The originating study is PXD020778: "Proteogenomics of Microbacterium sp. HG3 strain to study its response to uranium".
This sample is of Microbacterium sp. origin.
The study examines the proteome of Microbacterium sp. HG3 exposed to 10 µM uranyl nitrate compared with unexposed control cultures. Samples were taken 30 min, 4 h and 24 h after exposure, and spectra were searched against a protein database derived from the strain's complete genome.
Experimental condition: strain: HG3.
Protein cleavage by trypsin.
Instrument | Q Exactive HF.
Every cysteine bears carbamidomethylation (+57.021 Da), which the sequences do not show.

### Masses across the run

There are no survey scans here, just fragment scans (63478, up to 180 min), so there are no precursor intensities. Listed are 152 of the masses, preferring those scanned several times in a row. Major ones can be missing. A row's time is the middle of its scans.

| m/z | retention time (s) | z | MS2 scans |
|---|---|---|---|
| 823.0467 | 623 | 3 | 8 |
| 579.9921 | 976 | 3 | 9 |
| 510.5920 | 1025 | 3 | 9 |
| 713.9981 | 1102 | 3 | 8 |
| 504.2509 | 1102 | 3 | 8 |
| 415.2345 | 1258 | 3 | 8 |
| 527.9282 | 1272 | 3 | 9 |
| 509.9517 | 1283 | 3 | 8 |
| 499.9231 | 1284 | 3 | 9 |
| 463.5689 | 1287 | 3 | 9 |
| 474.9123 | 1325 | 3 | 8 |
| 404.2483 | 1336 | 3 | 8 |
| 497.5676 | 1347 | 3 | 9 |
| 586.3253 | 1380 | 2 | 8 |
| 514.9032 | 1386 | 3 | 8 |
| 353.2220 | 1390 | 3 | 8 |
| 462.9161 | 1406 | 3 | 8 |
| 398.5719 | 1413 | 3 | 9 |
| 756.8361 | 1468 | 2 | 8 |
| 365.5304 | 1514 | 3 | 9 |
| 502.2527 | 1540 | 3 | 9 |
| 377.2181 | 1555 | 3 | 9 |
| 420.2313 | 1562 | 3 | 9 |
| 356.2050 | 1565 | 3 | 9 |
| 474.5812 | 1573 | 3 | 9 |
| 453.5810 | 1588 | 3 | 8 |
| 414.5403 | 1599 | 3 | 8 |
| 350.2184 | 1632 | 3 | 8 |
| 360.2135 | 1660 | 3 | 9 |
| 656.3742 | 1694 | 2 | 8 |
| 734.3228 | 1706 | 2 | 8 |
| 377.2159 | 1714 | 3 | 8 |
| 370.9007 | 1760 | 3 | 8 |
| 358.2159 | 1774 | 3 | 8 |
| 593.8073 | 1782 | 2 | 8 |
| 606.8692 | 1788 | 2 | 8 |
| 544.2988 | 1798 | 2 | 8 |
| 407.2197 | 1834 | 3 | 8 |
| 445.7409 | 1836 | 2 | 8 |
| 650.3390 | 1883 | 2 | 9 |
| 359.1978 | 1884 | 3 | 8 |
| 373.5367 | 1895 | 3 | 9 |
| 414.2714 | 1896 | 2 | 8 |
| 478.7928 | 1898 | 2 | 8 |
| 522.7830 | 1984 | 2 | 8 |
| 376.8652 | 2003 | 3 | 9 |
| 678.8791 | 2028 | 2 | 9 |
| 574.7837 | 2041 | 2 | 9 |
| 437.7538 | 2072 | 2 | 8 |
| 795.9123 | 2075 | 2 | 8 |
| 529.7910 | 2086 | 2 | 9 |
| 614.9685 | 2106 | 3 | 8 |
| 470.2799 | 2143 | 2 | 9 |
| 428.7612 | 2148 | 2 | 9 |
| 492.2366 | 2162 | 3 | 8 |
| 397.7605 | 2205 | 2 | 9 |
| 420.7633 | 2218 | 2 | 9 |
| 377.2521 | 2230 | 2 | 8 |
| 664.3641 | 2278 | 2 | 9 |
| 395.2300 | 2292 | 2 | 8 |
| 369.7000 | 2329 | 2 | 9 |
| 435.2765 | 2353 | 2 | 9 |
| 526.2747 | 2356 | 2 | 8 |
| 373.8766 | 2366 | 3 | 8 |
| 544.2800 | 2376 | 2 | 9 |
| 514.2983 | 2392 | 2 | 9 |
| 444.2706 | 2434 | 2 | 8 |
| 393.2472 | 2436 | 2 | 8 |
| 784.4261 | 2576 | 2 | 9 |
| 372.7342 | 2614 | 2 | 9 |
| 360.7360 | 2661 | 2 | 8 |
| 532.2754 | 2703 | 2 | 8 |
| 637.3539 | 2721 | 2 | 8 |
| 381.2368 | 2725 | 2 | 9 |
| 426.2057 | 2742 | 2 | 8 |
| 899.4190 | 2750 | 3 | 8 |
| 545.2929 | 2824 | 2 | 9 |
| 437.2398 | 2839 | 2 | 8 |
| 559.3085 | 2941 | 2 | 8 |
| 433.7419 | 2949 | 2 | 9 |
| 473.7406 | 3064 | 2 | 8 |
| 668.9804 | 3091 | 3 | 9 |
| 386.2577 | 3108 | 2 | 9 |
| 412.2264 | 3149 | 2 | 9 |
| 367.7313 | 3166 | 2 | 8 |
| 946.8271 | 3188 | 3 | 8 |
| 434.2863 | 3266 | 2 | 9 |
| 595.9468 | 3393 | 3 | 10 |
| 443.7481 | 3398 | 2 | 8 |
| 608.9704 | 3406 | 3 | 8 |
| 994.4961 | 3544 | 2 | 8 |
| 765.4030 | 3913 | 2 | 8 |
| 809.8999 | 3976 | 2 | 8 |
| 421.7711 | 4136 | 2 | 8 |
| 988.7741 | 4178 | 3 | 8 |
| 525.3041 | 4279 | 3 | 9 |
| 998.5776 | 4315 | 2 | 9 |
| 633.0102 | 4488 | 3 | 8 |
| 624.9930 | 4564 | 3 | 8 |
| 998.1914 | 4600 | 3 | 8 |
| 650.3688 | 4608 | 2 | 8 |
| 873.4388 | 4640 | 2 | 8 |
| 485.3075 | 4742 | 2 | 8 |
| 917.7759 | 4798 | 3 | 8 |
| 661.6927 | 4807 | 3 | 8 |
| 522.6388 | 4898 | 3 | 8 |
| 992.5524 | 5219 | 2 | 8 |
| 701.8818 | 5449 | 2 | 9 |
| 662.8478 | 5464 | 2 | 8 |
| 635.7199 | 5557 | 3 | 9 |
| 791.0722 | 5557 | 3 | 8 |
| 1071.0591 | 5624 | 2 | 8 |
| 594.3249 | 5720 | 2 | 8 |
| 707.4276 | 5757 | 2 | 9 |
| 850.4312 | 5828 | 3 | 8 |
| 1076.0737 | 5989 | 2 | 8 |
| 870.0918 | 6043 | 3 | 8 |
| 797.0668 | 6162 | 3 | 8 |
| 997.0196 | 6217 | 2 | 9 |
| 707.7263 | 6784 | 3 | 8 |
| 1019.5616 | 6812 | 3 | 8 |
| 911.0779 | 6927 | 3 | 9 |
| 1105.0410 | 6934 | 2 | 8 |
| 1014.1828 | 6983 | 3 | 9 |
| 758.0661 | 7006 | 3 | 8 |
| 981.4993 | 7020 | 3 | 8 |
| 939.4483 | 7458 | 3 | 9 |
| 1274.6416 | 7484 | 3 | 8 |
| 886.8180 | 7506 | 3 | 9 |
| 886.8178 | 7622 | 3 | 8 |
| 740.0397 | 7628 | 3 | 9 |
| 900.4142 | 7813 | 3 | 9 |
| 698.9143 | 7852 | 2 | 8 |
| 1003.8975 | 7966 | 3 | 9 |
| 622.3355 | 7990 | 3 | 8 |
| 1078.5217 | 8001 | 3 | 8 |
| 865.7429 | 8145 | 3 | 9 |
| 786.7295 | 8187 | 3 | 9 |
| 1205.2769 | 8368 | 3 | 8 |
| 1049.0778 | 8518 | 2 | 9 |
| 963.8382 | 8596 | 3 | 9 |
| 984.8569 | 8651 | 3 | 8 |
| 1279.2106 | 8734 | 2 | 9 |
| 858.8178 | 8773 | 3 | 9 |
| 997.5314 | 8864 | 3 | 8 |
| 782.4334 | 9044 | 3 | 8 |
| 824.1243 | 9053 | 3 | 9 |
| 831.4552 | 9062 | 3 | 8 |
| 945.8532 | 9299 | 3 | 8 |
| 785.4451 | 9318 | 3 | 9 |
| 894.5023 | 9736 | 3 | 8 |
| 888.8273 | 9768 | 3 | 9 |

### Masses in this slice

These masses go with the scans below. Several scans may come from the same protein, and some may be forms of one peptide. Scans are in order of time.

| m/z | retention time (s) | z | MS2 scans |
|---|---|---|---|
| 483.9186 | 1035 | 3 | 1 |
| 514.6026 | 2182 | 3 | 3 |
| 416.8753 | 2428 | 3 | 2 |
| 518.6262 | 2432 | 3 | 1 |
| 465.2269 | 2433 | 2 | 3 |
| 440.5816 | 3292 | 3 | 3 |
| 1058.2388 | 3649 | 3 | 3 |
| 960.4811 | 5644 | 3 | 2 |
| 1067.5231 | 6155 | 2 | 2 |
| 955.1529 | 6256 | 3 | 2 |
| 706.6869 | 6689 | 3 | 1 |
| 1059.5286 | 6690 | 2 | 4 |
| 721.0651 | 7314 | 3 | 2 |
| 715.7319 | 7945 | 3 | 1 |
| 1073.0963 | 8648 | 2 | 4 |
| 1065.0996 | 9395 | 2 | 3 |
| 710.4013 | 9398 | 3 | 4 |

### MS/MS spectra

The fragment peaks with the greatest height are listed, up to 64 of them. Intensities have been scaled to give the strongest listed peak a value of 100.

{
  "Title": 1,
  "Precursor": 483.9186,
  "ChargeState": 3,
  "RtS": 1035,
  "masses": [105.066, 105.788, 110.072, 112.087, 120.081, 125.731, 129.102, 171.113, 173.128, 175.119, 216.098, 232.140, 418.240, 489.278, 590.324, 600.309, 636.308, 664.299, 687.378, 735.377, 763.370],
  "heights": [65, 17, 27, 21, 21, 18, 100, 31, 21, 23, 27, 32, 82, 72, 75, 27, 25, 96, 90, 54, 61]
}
Peak assignments: immonium R-NH3 (112.087), y1 (175.119), b2 (216.098), y2 (232.140), y4 (418.240), y5 (489.278), y6 (590.324), a5 (636.308), b5 (664.299), y7 (687.378), a6 (735.377), b6 (763.370)
Candidate: SQYREVPTASVGR
How sure: near certain

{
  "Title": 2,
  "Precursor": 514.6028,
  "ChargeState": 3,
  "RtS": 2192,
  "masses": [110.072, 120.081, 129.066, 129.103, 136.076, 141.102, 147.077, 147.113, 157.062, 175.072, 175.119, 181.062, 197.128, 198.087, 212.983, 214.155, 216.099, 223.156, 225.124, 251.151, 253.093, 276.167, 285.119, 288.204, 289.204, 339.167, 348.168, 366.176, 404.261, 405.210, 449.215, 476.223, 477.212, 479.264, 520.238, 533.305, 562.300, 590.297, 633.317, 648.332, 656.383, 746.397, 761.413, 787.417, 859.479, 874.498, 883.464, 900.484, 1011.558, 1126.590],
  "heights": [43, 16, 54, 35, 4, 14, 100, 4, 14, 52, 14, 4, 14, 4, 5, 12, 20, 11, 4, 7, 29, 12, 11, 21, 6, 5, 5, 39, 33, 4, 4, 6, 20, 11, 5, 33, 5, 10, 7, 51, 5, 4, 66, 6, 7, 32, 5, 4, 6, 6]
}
Peak assignments: immonium H (110.072), y1-H2O (129.103), a2 (147.077), y1 (147.113), b2-H2O (157.062), b2 (175.072), internal SQ-H2O (198.087), internal SQ (216.099), internal HL-CO (223.156), internal HL (251.151), internal DH (253.093), b3-H2O (285.119), internal IDH (366.176), y3 (404.261), internal IDHL (479.264), y4 (533.305), y5 (648.332), y6 (761.413), y7 (874.498), y8 (1011.558), y9 (1126.590)
Candidate: SSQIDHLLDETRK
How sure: near certain
Protein: Acetyl-coenzyme A synthetase (acs, A0AAJ5V8X6, Microbacterium maritypicum)

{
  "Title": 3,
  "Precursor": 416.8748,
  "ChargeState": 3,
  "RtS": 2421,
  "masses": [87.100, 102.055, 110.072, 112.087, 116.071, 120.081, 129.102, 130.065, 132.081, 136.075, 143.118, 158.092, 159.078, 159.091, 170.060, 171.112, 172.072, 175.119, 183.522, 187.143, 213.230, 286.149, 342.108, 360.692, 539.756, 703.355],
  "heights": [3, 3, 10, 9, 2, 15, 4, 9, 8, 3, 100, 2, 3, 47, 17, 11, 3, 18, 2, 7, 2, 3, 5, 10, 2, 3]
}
Peak assignments: immonium E (102.055), immonium R-NH3 (112.087), immonium Y (136.075), a2 (143.118), y1-NH3 (158.092), immonium W (159.091), b2 (171.112), y1 (175.119), internal ER (286.149), y5(2+) (360.692), y8(2+) (539.756), y5-NH3 (703.355)
Candidate: GIWGDPERYR
How sure: very likely
Protein: Acetyl-coenzyme A synthetase (acs, A0AAJ5V8X6, Microbacterium maritypicum)

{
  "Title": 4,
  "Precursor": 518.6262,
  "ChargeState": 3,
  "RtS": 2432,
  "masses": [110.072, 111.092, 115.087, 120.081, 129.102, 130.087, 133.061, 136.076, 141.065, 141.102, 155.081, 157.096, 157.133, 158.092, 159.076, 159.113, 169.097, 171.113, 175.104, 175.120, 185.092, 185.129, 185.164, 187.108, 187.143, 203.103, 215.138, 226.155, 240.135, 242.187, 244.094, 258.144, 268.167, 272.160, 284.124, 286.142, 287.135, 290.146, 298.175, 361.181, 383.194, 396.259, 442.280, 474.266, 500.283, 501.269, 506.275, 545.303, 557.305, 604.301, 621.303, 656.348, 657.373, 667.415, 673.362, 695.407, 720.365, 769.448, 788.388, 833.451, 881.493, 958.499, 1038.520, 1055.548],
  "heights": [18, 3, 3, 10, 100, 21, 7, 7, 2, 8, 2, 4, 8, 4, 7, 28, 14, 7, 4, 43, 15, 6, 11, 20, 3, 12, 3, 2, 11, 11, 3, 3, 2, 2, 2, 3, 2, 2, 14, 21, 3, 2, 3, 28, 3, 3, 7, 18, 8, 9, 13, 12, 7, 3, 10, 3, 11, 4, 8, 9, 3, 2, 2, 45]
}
Peak assignments: internal SA-H2O (141.065), internal AL-CO (157.133), y1-NH3 (158.092), internal SA (159.076), a2 (159.113), b2-H2O (169.097), internal AV (171.113), y1 (175.120), internal AL (185.129), b2 (187.108), internal KP (226.155), b3-H2O (240.135), internal LK (242.187), internal DQ (244.094), b3 (258.144), internal PAV (268.167), internal SAL (272.160), internal AVD (286.142), y2 (290.146), y3 (361.181), internal PAVD (383.194), internal KPAV (396.259), y4 (474.266), y5 (545.303), b7 (667.415), y6 (673.362), y7 (788.388), y9 (958.499), y10-NH3 (1038.520), y10 (1055.548)
Candidate: VSALKPAVDQALADR
How sure: near certain
Protein: Acetyl-coenzyme A synthetase (acs, A0AAJ5V8X6, Microbacterium maritypicum)
Probable second peptide in the scan: TTLVDAM[+15.9949]LR (2+), giving b2 (203.103), y4 (506.275), y5 (621.303), y6 (720.365), y7 (833.451)

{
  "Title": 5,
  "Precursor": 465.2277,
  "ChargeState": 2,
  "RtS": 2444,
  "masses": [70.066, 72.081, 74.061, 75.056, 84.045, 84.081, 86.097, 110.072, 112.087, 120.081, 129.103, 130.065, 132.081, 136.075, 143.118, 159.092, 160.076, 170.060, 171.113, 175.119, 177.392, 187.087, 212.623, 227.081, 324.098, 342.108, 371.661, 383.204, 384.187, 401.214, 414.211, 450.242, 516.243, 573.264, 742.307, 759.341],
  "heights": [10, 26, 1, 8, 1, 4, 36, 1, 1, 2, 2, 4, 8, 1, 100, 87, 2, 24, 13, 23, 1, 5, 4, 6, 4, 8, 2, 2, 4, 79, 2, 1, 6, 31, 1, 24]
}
Peak assignments: immonium P (70.066), immonium E-H2O (84.045), immonium L/I (86.097), immonium R-NH3 (112.087), a2 (143.118), immonium W (159.092), b2 (171.113), y1 (175.119), y6-NH3(2+) (371.661), y3-H2O (383.204), y3-NH3 (384.187), y3 (401.214), b4 (414.211), y4 (516.243), y5 (573.264), y6 (759.341)
Candidate: GIWGDPER
How sure: near certain
Protein: Acetyl-coenzyme A synthetase (acs, A0AAJ5V8X6, Microbacterium maritypicum)

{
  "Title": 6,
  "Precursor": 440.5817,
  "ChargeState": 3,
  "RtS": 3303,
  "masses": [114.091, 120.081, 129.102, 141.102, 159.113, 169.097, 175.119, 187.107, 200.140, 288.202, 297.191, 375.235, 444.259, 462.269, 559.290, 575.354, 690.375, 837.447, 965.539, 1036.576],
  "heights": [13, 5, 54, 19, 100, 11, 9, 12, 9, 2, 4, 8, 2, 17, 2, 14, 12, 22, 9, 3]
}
Peak assignments: immonium F (120.081), a2 (159.113), b2-H2O (169.097), y1 (175.119), b2 (187.107), internal AK (200.140), y2 (288.202), internal PAK (297.191), y3 (375.235), y4-H2O (444.259), y4 (462.269), internal PAKFD (559.290), y5 (575.354), y6 (690.375), y7 (837.447), y8 (965.539), y9 (1036.576)
Candidate: SVPAKFDLSSLR
How sure: near certain
Protein: Acetyl-coenzyme A synthetase (acs, A0AAJ5V8X6, Microbacterium maritypicum)

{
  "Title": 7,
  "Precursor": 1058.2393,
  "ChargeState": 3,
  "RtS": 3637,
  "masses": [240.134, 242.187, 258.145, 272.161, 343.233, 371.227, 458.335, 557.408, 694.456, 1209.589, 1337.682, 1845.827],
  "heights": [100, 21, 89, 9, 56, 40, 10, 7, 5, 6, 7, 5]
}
Peak assignments: b3-H2O (240.134), internal LK (242.187), b3 (258.145), internal SAL (272.161), a4 (343.233), b4 (371.227), y4 (458.335), y5 (557.408), y6 (694.456), y25(2+) (1337.682)
Candidate: VSALKPAVDQALADRGDGEQQTVEHVLVVK
How sure: toss-up
Protein: Acetyl-coenzyme A synthetase (acs, A0AAJ5V8X6, Microbacterium maritypicum), if the peptide is right

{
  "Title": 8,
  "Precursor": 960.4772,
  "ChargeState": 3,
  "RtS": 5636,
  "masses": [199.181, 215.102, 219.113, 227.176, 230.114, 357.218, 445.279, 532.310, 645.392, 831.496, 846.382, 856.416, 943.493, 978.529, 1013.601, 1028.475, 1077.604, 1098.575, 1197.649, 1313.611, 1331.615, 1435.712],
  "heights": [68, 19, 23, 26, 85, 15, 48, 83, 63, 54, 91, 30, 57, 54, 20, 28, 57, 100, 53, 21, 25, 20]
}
Peak assignments: b2 (215.102), y3-NH3 (357.218), y4 (445.279), y5 (532.310), y6 (645.392), y8 (831.496), b8 (856.416), y9 (978.529), y10-CH4SO (1013.601), b10 (1028.475), y10 (1077.604), b13-H2O (1313.611), b13 (1331.615)
Candidate: DVAEGREVGDTTTLADTAVM[+15.9949]SVISAQVK
How sure: very likely
Protein: a variant or close relative of Acetyl-coenzyme A synthetase (acs, A0AAJ5V8X6, Microbacterium maritypicum)

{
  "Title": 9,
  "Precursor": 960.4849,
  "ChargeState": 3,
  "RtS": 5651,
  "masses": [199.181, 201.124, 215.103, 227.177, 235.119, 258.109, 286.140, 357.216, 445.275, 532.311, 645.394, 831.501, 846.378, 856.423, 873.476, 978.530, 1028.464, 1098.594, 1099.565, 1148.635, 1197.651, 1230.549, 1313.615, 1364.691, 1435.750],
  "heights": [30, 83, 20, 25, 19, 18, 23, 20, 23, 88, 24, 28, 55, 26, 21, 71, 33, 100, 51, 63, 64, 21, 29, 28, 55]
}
The same precursor as scan 8 and at about the same time. The peaks in common include that scan's b2, b8, b10, y4, y5, y6, y8 and y9.
Peak assignments: internal IS (201.124), b2 (215.103), internal AEG (258.109), b3 (286.140), y3-NH3 (357.216), y4 (445.275), y5 (532.311), y6 (645.394), y8 (831.501), b8 (856.423), y9 (978.530), b10 (1028.464), y11 (1148.635), b12 (1230.549), y14 (1435.750)
Candidate: DVAEGREVGDTTTLADTAVM[+15.9949]SVISAQVK
How sure: very likely
Protein: a variant or close relative of Acetyl-coenzyme A synthetase (acs, A0AAJ5V8X6, Microbacterium maritypicum)

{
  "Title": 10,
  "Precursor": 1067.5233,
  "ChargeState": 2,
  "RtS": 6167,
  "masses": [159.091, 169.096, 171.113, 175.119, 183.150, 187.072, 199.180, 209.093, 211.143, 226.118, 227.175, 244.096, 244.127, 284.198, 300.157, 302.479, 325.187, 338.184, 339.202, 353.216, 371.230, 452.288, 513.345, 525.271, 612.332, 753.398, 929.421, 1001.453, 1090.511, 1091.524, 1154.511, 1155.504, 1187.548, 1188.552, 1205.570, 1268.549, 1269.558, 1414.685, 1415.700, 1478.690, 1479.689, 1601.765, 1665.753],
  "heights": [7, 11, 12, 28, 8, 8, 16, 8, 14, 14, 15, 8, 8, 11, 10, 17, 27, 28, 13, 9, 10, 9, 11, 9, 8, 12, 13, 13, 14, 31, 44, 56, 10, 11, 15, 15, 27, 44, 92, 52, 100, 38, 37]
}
Peak assignments: immonium W (159.091), y1 (175.119), a2 (199.180), b2 (227.175), b3 (284.198), internal PIN (325.187), y2 (338.184), b4-H2O (353.216), b4 (371.230), b5-H2O (452.288), y8-CH4SO (1090.511), y8 (1154.511), y9 (1268.549), y11-CH4SO (1414.685), y11 (1478.690)
Candidate: LLGSVGEPINPEAWM[+15.9949]WYR
How sure: very likely
Protein: Acetyl-coenzyme A synthetase (acs, A0AAJ5V8X6, Microbacterium maritypicum)

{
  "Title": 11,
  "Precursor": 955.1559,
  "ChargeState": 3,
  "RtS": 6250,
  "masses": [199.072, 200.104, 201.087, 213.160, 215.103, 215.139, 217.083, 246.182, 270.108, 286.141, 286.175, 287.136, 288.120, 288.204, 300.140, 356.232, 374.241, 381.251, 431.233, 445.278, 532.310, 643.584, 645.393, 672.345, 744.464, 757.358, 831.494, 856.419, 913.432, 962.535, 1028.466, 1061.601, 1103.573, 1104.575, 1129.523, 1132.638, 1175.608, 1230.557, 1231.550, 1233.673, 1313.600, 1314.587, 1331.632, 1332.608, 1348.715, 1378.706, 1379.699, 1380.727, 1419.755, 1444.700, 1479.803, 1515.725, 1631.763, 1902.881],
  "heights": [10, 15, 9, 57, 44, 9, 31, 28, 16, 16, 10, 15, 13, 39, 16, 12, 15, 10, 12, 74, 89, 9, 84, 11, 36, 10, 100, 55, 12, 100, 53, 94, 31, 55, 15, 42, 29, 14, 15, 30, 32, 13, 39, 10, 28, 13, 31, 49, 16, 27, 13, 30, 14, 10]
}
Relative to scan 8, this peptide measures about 15.96 Da lighter. The peaks in common include that scan's b2, b8, b10, y4, y5, y6 and y8.
Peak assignments: internal DT-H2O (199.072), internal AQ (200.104), internal AE (201.087), internal VI (213.160), b2 (215.103), internal TL (215.139), internal DT (217.083), y2 (246.182), internal ADT-H2O (270.108), b3 (286.141), internal TLA (286.175), internal SAQ (287.136), internal ADT (288.120), y3-H2O (356.232), y3 (374.241), internal MSVI (431.233), y4 (445.278), y5 (532.310), y6 (645.393), y7 (744.464), b7 (757.358), y8 (831.494), b8 (856.419), b9 (913.432), y9 (962.535), b10 (1028.466), y10 (1061.601), b11 (1129.523), y11 (1132.638), b12 (1230.557), b12 M+1 (1231.550), b13-H2O (1313.600), b13-NH3 (1314.587), y13 (1348.715), y14 (1419.755), b14 (1444.700), b15 (1515.725)
Candidate: DVAEGREVGDTTTLADTAVMSVISAQVK
How sure: very likely
Protein: a variant or close relative of Acetyl-coenzyme A synthetase (acs, A0AAJ5V8X6, Microbacterium maritypicum)

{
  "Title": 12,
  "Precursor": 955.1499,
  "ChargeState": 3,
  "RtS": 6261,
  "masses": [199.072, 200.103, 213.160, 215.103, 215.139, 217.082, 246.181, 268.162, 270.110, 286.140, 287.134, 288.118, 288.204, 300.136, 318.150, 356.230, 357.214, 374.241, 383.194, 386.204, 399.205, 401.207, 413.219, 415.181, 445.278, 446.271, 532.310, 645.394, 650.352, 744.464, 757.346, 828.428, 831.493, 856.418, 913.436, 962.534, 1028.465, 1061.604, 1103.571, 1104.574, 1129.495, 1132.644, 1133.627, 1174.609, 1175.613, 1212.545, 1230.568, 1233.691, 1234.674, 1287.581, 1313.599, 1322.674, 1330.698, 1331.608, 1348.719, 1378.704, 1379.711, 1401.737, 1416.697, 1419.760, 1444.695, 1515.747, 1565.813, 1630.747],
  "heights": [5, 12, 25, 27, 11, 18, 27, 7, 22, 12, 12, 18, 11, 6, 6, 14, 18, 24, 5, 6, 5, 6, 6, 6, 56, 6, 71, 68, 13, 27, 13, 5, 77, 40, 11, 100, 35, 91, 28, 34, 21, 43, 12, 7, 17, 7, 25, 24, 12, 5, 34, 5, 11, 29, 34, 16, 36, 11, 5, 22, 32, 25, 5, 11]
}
The same precursor as scan 11 and at about the same time. The peaks in common include that scan's y6, y7, y8, y9, y10, y11, y13 and y14.
Peak assignments: internal DT-H2O (199.072), internal AQ (200.103), b2 (215.103), internal TL (215.139), internal DT (217.082), y2 (246.181), internal ADT-H2O (270.110), b3 (286.140), internal SAQ (287.134), internal ADT (288.118), internal VMS-H2O (300.136), internal VMS (318.150), y3-H2O (356.230), y3-NH3 (357.214), y3 (374.241), internal SAQV (386.204), internal TLAD (401.207), b4 (415.181), y4 (445.278), y5 (532.310), y6 (645.394), y7 (744.464), b7 (757.346), a8 (828.428), y8 (831.493), b8 (856.418), b9 (913.436), y9 (962.534), b10 (1028.465), y10 (1061.604), y11 (1132.644), b12-H2O (1212.545), b12 (1230.568), y12 (1233.691), b13-H2O (1313.599), y13-H2O (1330.698), b13 (1331.608), y13 (1348.719), y14-H2O (1401.737), a14 (1416.697), y14 (1419.760), b14 (1444.695), b15 (1515.747), b16 (1630.747)
Candidate: DVAEGREVGDTTTLADTAVMSVISAQVK
How sure: near certain
Protein: a variant or close relative of Acetyl-coenzyme A synthetase (acs, A0AAJ5V8X6, Microbacterium maritypicum)
Probable second peptide in the scan: VLMSVGFAPNIEGFGLEK (2+), giving b2 (213.160), y6 (650.352), y10 (1103.571), y11 (1174.609), y13 (1378.704)

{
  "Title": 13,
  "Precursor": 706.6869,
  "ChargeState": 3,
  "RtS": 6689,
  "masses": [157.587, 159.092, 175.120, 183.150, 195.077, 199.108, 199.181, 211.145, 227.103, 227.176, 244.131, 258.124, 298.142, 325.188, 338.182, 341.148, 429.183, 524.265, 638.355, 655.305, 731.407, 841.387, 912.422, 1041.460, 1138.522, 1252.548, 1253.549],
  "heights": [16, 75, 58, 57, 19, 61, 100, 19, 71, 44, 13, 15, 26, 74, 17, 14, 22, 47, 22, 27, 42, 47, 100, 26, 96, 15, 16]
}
Compared with scan 10, this peptide measures about 15.99 Da lighter. The peaks in common include scan 10's b2, y1 and y2. Moved by the same mass: that scan's y8 to 1138.522, y9 to 1252.548.
Peak assignments: immonium W (159.092), y1 (175.120), internal PI-CO (183.150), internal EP-CO (199.108), a2 (199.181), internal PI (211.145), internal EP (227.103), b2 (227.176), internal GSV (244.131), internal AW (258.124), internal PEA (298.142), internal PIN (325.188), y2 (338.182), internal NPE (341.148), y3 (524.265), b7-H2O (638.355), y4 (655.305), y5 (841.387), y6 (912.422), y7 (1041.460), y8 (1138.522), y9 (1252.548), y9 M+1 (1253.549)
Candidate: LLGSVGEPINPEAWMWYR
How sure: near certain
Protein: Acetyl-coenzyme A synthetase (acs, A0AAJ5V8X6, Microbacterium maritypicum)

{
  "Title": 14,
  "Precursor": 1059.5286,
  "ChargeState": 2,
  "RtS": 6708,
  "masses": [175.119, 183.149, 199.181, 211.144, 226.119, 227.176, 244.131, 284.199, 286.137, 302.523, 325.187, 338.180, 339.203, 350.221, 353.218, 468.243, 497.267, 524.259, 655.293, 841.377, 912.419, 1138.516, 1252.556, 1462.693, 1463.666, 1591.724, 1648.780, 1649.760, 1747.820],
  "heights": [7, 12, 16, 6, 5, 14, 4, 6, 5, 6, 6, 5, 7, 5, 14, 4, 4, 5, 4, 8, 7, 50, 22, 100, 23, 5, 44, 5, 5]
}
Same neutral mass as scan 13, at another charge and at about the same time. Recurring here: that scan's y1, y2, y3, y4, y5, y6, y8 and y9.
Peak assignments: y1 (175.119), internal PI-CO (183.149), a2 (199.181), internal PI (211.144), internal GSV-H2O (226.119), b2 (227.176), internal GSV (244.131), b3 (284.199), internal VGE (286.137), internal PIN (325.187), y2 (338.180), b4-H2O (353.218), y3 (524.259), y4 (655.293), y5 (841.377), y6 (912.419), y8 (1138.516), y9 (1252.556), y11 (1462.693), y12 (1591.724), y13 (1648.780), y14 (1747.820)
Candidate: LLGSVGEPINPEAWMWYR
How sure: near certain
Protein: Acetyl-coenzyme A synthetase (acs, A0AAJ5V8X6, Microbacterium maritypicum)

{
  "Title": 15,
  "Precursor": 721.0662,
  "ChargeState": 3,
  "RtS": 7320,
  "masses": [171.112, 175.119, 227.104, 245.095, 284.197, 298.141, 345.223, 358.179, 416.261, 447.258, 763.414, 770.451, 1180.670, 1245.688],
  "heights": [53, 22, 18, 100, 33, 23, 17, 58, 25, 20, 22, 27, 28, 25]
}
Peak assignments: b2 (171.112), y1 (175.119), internal PE (227.104), internal PM[+15.9949] (245.095), b3 (284.197), internal PEA (298.141), y3 (345.223), internal LPM[+15.9949] (358.179), y4 (416.261), b4 (447.258), y7 (763.414), y8-CH4SO (770.451), y12-CH4SO (1180.670)
Candidate: VAIYLPM[+15.9949]IPEAIASM[+15.9949]LAVAR
How sure: likely
Competing matches: VALYLPM[+15.9949]IPEAIASM[+15.9949]LAVAR - long shot
These differ only by I and L, which have the same mass.
Protein: Acetyl-coenzyme A synthetase (acs, A0AAJ5V8X6, Microbacterium maritypicum)

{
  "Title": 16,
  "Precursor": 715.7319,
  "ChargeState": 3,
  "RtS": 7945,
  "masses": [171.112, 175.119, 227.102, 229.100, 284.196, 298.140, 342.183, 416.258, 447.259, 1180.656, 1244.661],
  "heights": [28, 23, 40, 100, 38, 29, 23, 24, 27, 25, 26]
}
Peak assignments: b2 (171.112), y1 (175.119), internal PE (227.102), internal PM (229.100), b3 (284.196), internal PEA (298.140), internal LPM (342.183), y4 (416.258), b4 (447.259), y12 (1244.661)
Candidate: VAIYLPMIPEAIASM[+15.9949]LAVAR
How sure: likely
Competing matches: VALYLPMIPEAIASM[+15.9949]LAVAR - long shot
These differ only by I and L, which have the same mass.
Protein: Acetyl-coenzyme A synthetase (acs, A0AAJ5V8X6, Microbacterium maritypicum)

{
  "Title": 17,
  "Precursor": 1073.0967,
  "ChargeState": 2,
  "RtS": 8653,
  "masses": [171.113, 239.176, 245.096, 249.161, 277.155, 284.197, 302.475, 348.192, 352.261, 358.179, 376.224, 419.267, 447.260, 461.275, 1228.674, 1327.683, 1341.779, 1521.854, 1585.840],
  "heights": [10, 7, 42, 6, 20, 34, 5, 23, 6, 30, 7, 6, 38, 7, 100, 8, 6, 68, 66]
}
Peak assignments: b2 (171.113), internal PM[+15.9949] (245.096), internal IY-CO (249.161), internal IY (277.155), b3 (284.197), internal AIY (348.192), internal LPM[+15.9949] (358.179), a4 (419.267), b4 (447.260), internal AIYL (461.275), y12 (1228.674), y15-CH4SO (1521.854), y15 (1585.840)
Candidate: VAIYLPM[+15.9949]IPEAIASMLAVAR
How sure: likely
Competing matches: VALYLPM[+15.9949]IPEAIASMLAVAR - long shot
These differ only by I and L, which have the same mass.
Protein: Acetyl-coenzyme A synthetase (acs, A0AAJ5V8X6, Microbacterium maritypicum)

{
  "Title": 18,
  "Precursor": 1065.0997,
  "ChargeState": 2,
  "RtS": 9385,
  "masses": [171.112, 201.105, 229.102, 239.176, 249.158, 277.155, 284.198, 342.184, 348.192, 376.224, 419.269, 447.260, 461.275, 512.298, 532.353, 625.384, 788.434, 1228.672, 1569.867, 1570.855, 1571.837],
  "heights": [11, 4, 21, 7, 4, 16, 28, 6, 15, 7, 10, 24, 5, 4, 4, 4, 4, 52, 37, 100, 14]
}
Peak assignments: b2 (171.112), internal PM-CO (201.105), internal PM (229.102), internal IY-CO (249.158), internal IY (277.155), b3 (284.198), internal LPM (342.184), internal AIY (348.192), b4 (447.260), internal AIYL (461.275), b7 (788.434), y12 (1228.672), y15 (1569.867)
Candidate: VAIYLPMIPEAIASMLAVAR
How sure: likely
Competing matches: VALYLPMIPEAIASMLAVAR - long shot
These differ only by I and L, which have the same mass.
Protein: Acetyl-coenzyme A synthetase (acs, A0AAJ5V8X6, Microbacterium maritypicum)

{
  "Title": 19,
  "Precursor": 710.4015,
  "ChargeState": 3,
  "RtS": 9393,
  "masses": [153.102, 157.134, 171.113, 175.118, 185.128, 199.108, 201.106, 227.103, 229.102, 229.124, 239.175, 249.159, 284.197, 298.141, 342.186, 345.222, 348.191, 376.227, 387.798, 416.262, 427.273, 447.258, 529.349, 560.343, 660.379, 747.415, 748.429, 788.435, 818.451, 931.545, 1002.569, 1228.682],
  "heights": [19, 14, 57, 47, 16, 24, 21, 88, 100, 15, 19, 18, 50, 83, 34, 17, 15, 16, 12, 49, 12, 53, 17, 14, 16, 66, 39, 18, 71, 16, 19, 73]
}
Peak assignments: b2-H2O (153.102), internal AI-CO (157.134), b2 (171.113), y1 (175.118), internal AI (185.128), internal PE-CO (199.108), internal PM-CO (201.106), internal PE (227.103), internal PM (229.102), b3 (284.197), internal PEA (298.141), y3 (345.222), internal AIY (348.191), y4 (416.262), b4 (447.258), y5 (529.349), b5 (560.343), y6 (660.379), y7 (747.415), b7 (788.435), y8 (818.451), y9 (931.545), y10 (1002.569), y12 (1228.682)
Candidate: VAIYLPMIPEAIASMLAVAR
How sure: likely
Competing matches: VALYLPMIPEAIASMLAVAR - long shot
These differ only by I and L, which have the same mass.
Protein: Acetyl-coenzyme A synthetase (acs, A0AAJ5V8X6, Microbacterium maritypicum)

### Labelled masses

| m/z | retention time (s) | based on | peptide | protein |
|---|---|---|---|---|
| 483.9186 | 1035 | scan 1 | SQYREVPTASVGR | - |
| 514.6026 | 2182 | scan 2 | SSQIDHLLDETRK | acs |
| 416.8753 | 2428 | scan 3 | GIWGDPERYR | acs |
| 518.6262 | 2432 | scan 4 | VSALKPAVDQALADR | acs |
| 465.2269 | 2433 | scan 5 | GIWGDPER | acs |
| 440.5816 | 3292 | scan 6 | SVPAKFDLSSLR | acs |
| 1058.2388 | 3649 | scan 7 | VSALKPAVDQALADRGDGEQQTVEHVLVVK (uncertain) | acs, if the peptide is right |
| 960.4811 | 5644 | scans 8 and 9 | DVAEGREVGDTTTLADTAVM[+15.9949]SVISAQVK | a variant or close relative of acs |
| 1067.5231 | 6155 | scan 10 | LLGSVGEPINPEAWM[+15.9949]WYR | acs |
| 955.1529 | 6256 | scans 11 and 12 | DVAEGREVGDTTTLADTAVMSVISAQVK | a variant or close relative of acs |
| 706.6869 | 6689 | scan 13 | LLGSVGEPINPEAWMWYR | acs |
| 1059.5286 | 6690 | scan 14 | LLGSVGEPINPEAWMWYR | acs |
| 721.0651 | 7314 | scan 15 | VAIYLPM[+15.9949]IPEAIASM[+15.9949]LAVAR (I or L uncertain) | acs |
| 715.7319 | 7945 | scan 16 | VAIYLPMIPEAIASM[+15.9949]LAVAR (I or L uncertain) | acs |
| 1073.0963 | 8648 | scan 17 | VAIYLPM[+15.9949]IPEAIASMLAVAR (I or L uncertain) | acs |
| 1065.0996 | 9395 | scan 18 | VAIYLPMIPEAIASMLAVAR (I or L uncertain) | acs |
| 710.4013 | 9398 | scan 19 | VAIYLPMIPEAIASMLAVAR (I or L uncertain) | acs |

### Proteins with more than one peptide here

- Scans 2, 3, 4, 5, 6, 8, 9, 10, 11, 12, 13, 14, 15, 16, 17, 18 and 19: 8 peptides of Acetyl-coenzyme A synthetase (acs, A0AAJ5V8X6, Microbacterium maritypicum) or of its close relatives. Scan 7 may belong here too.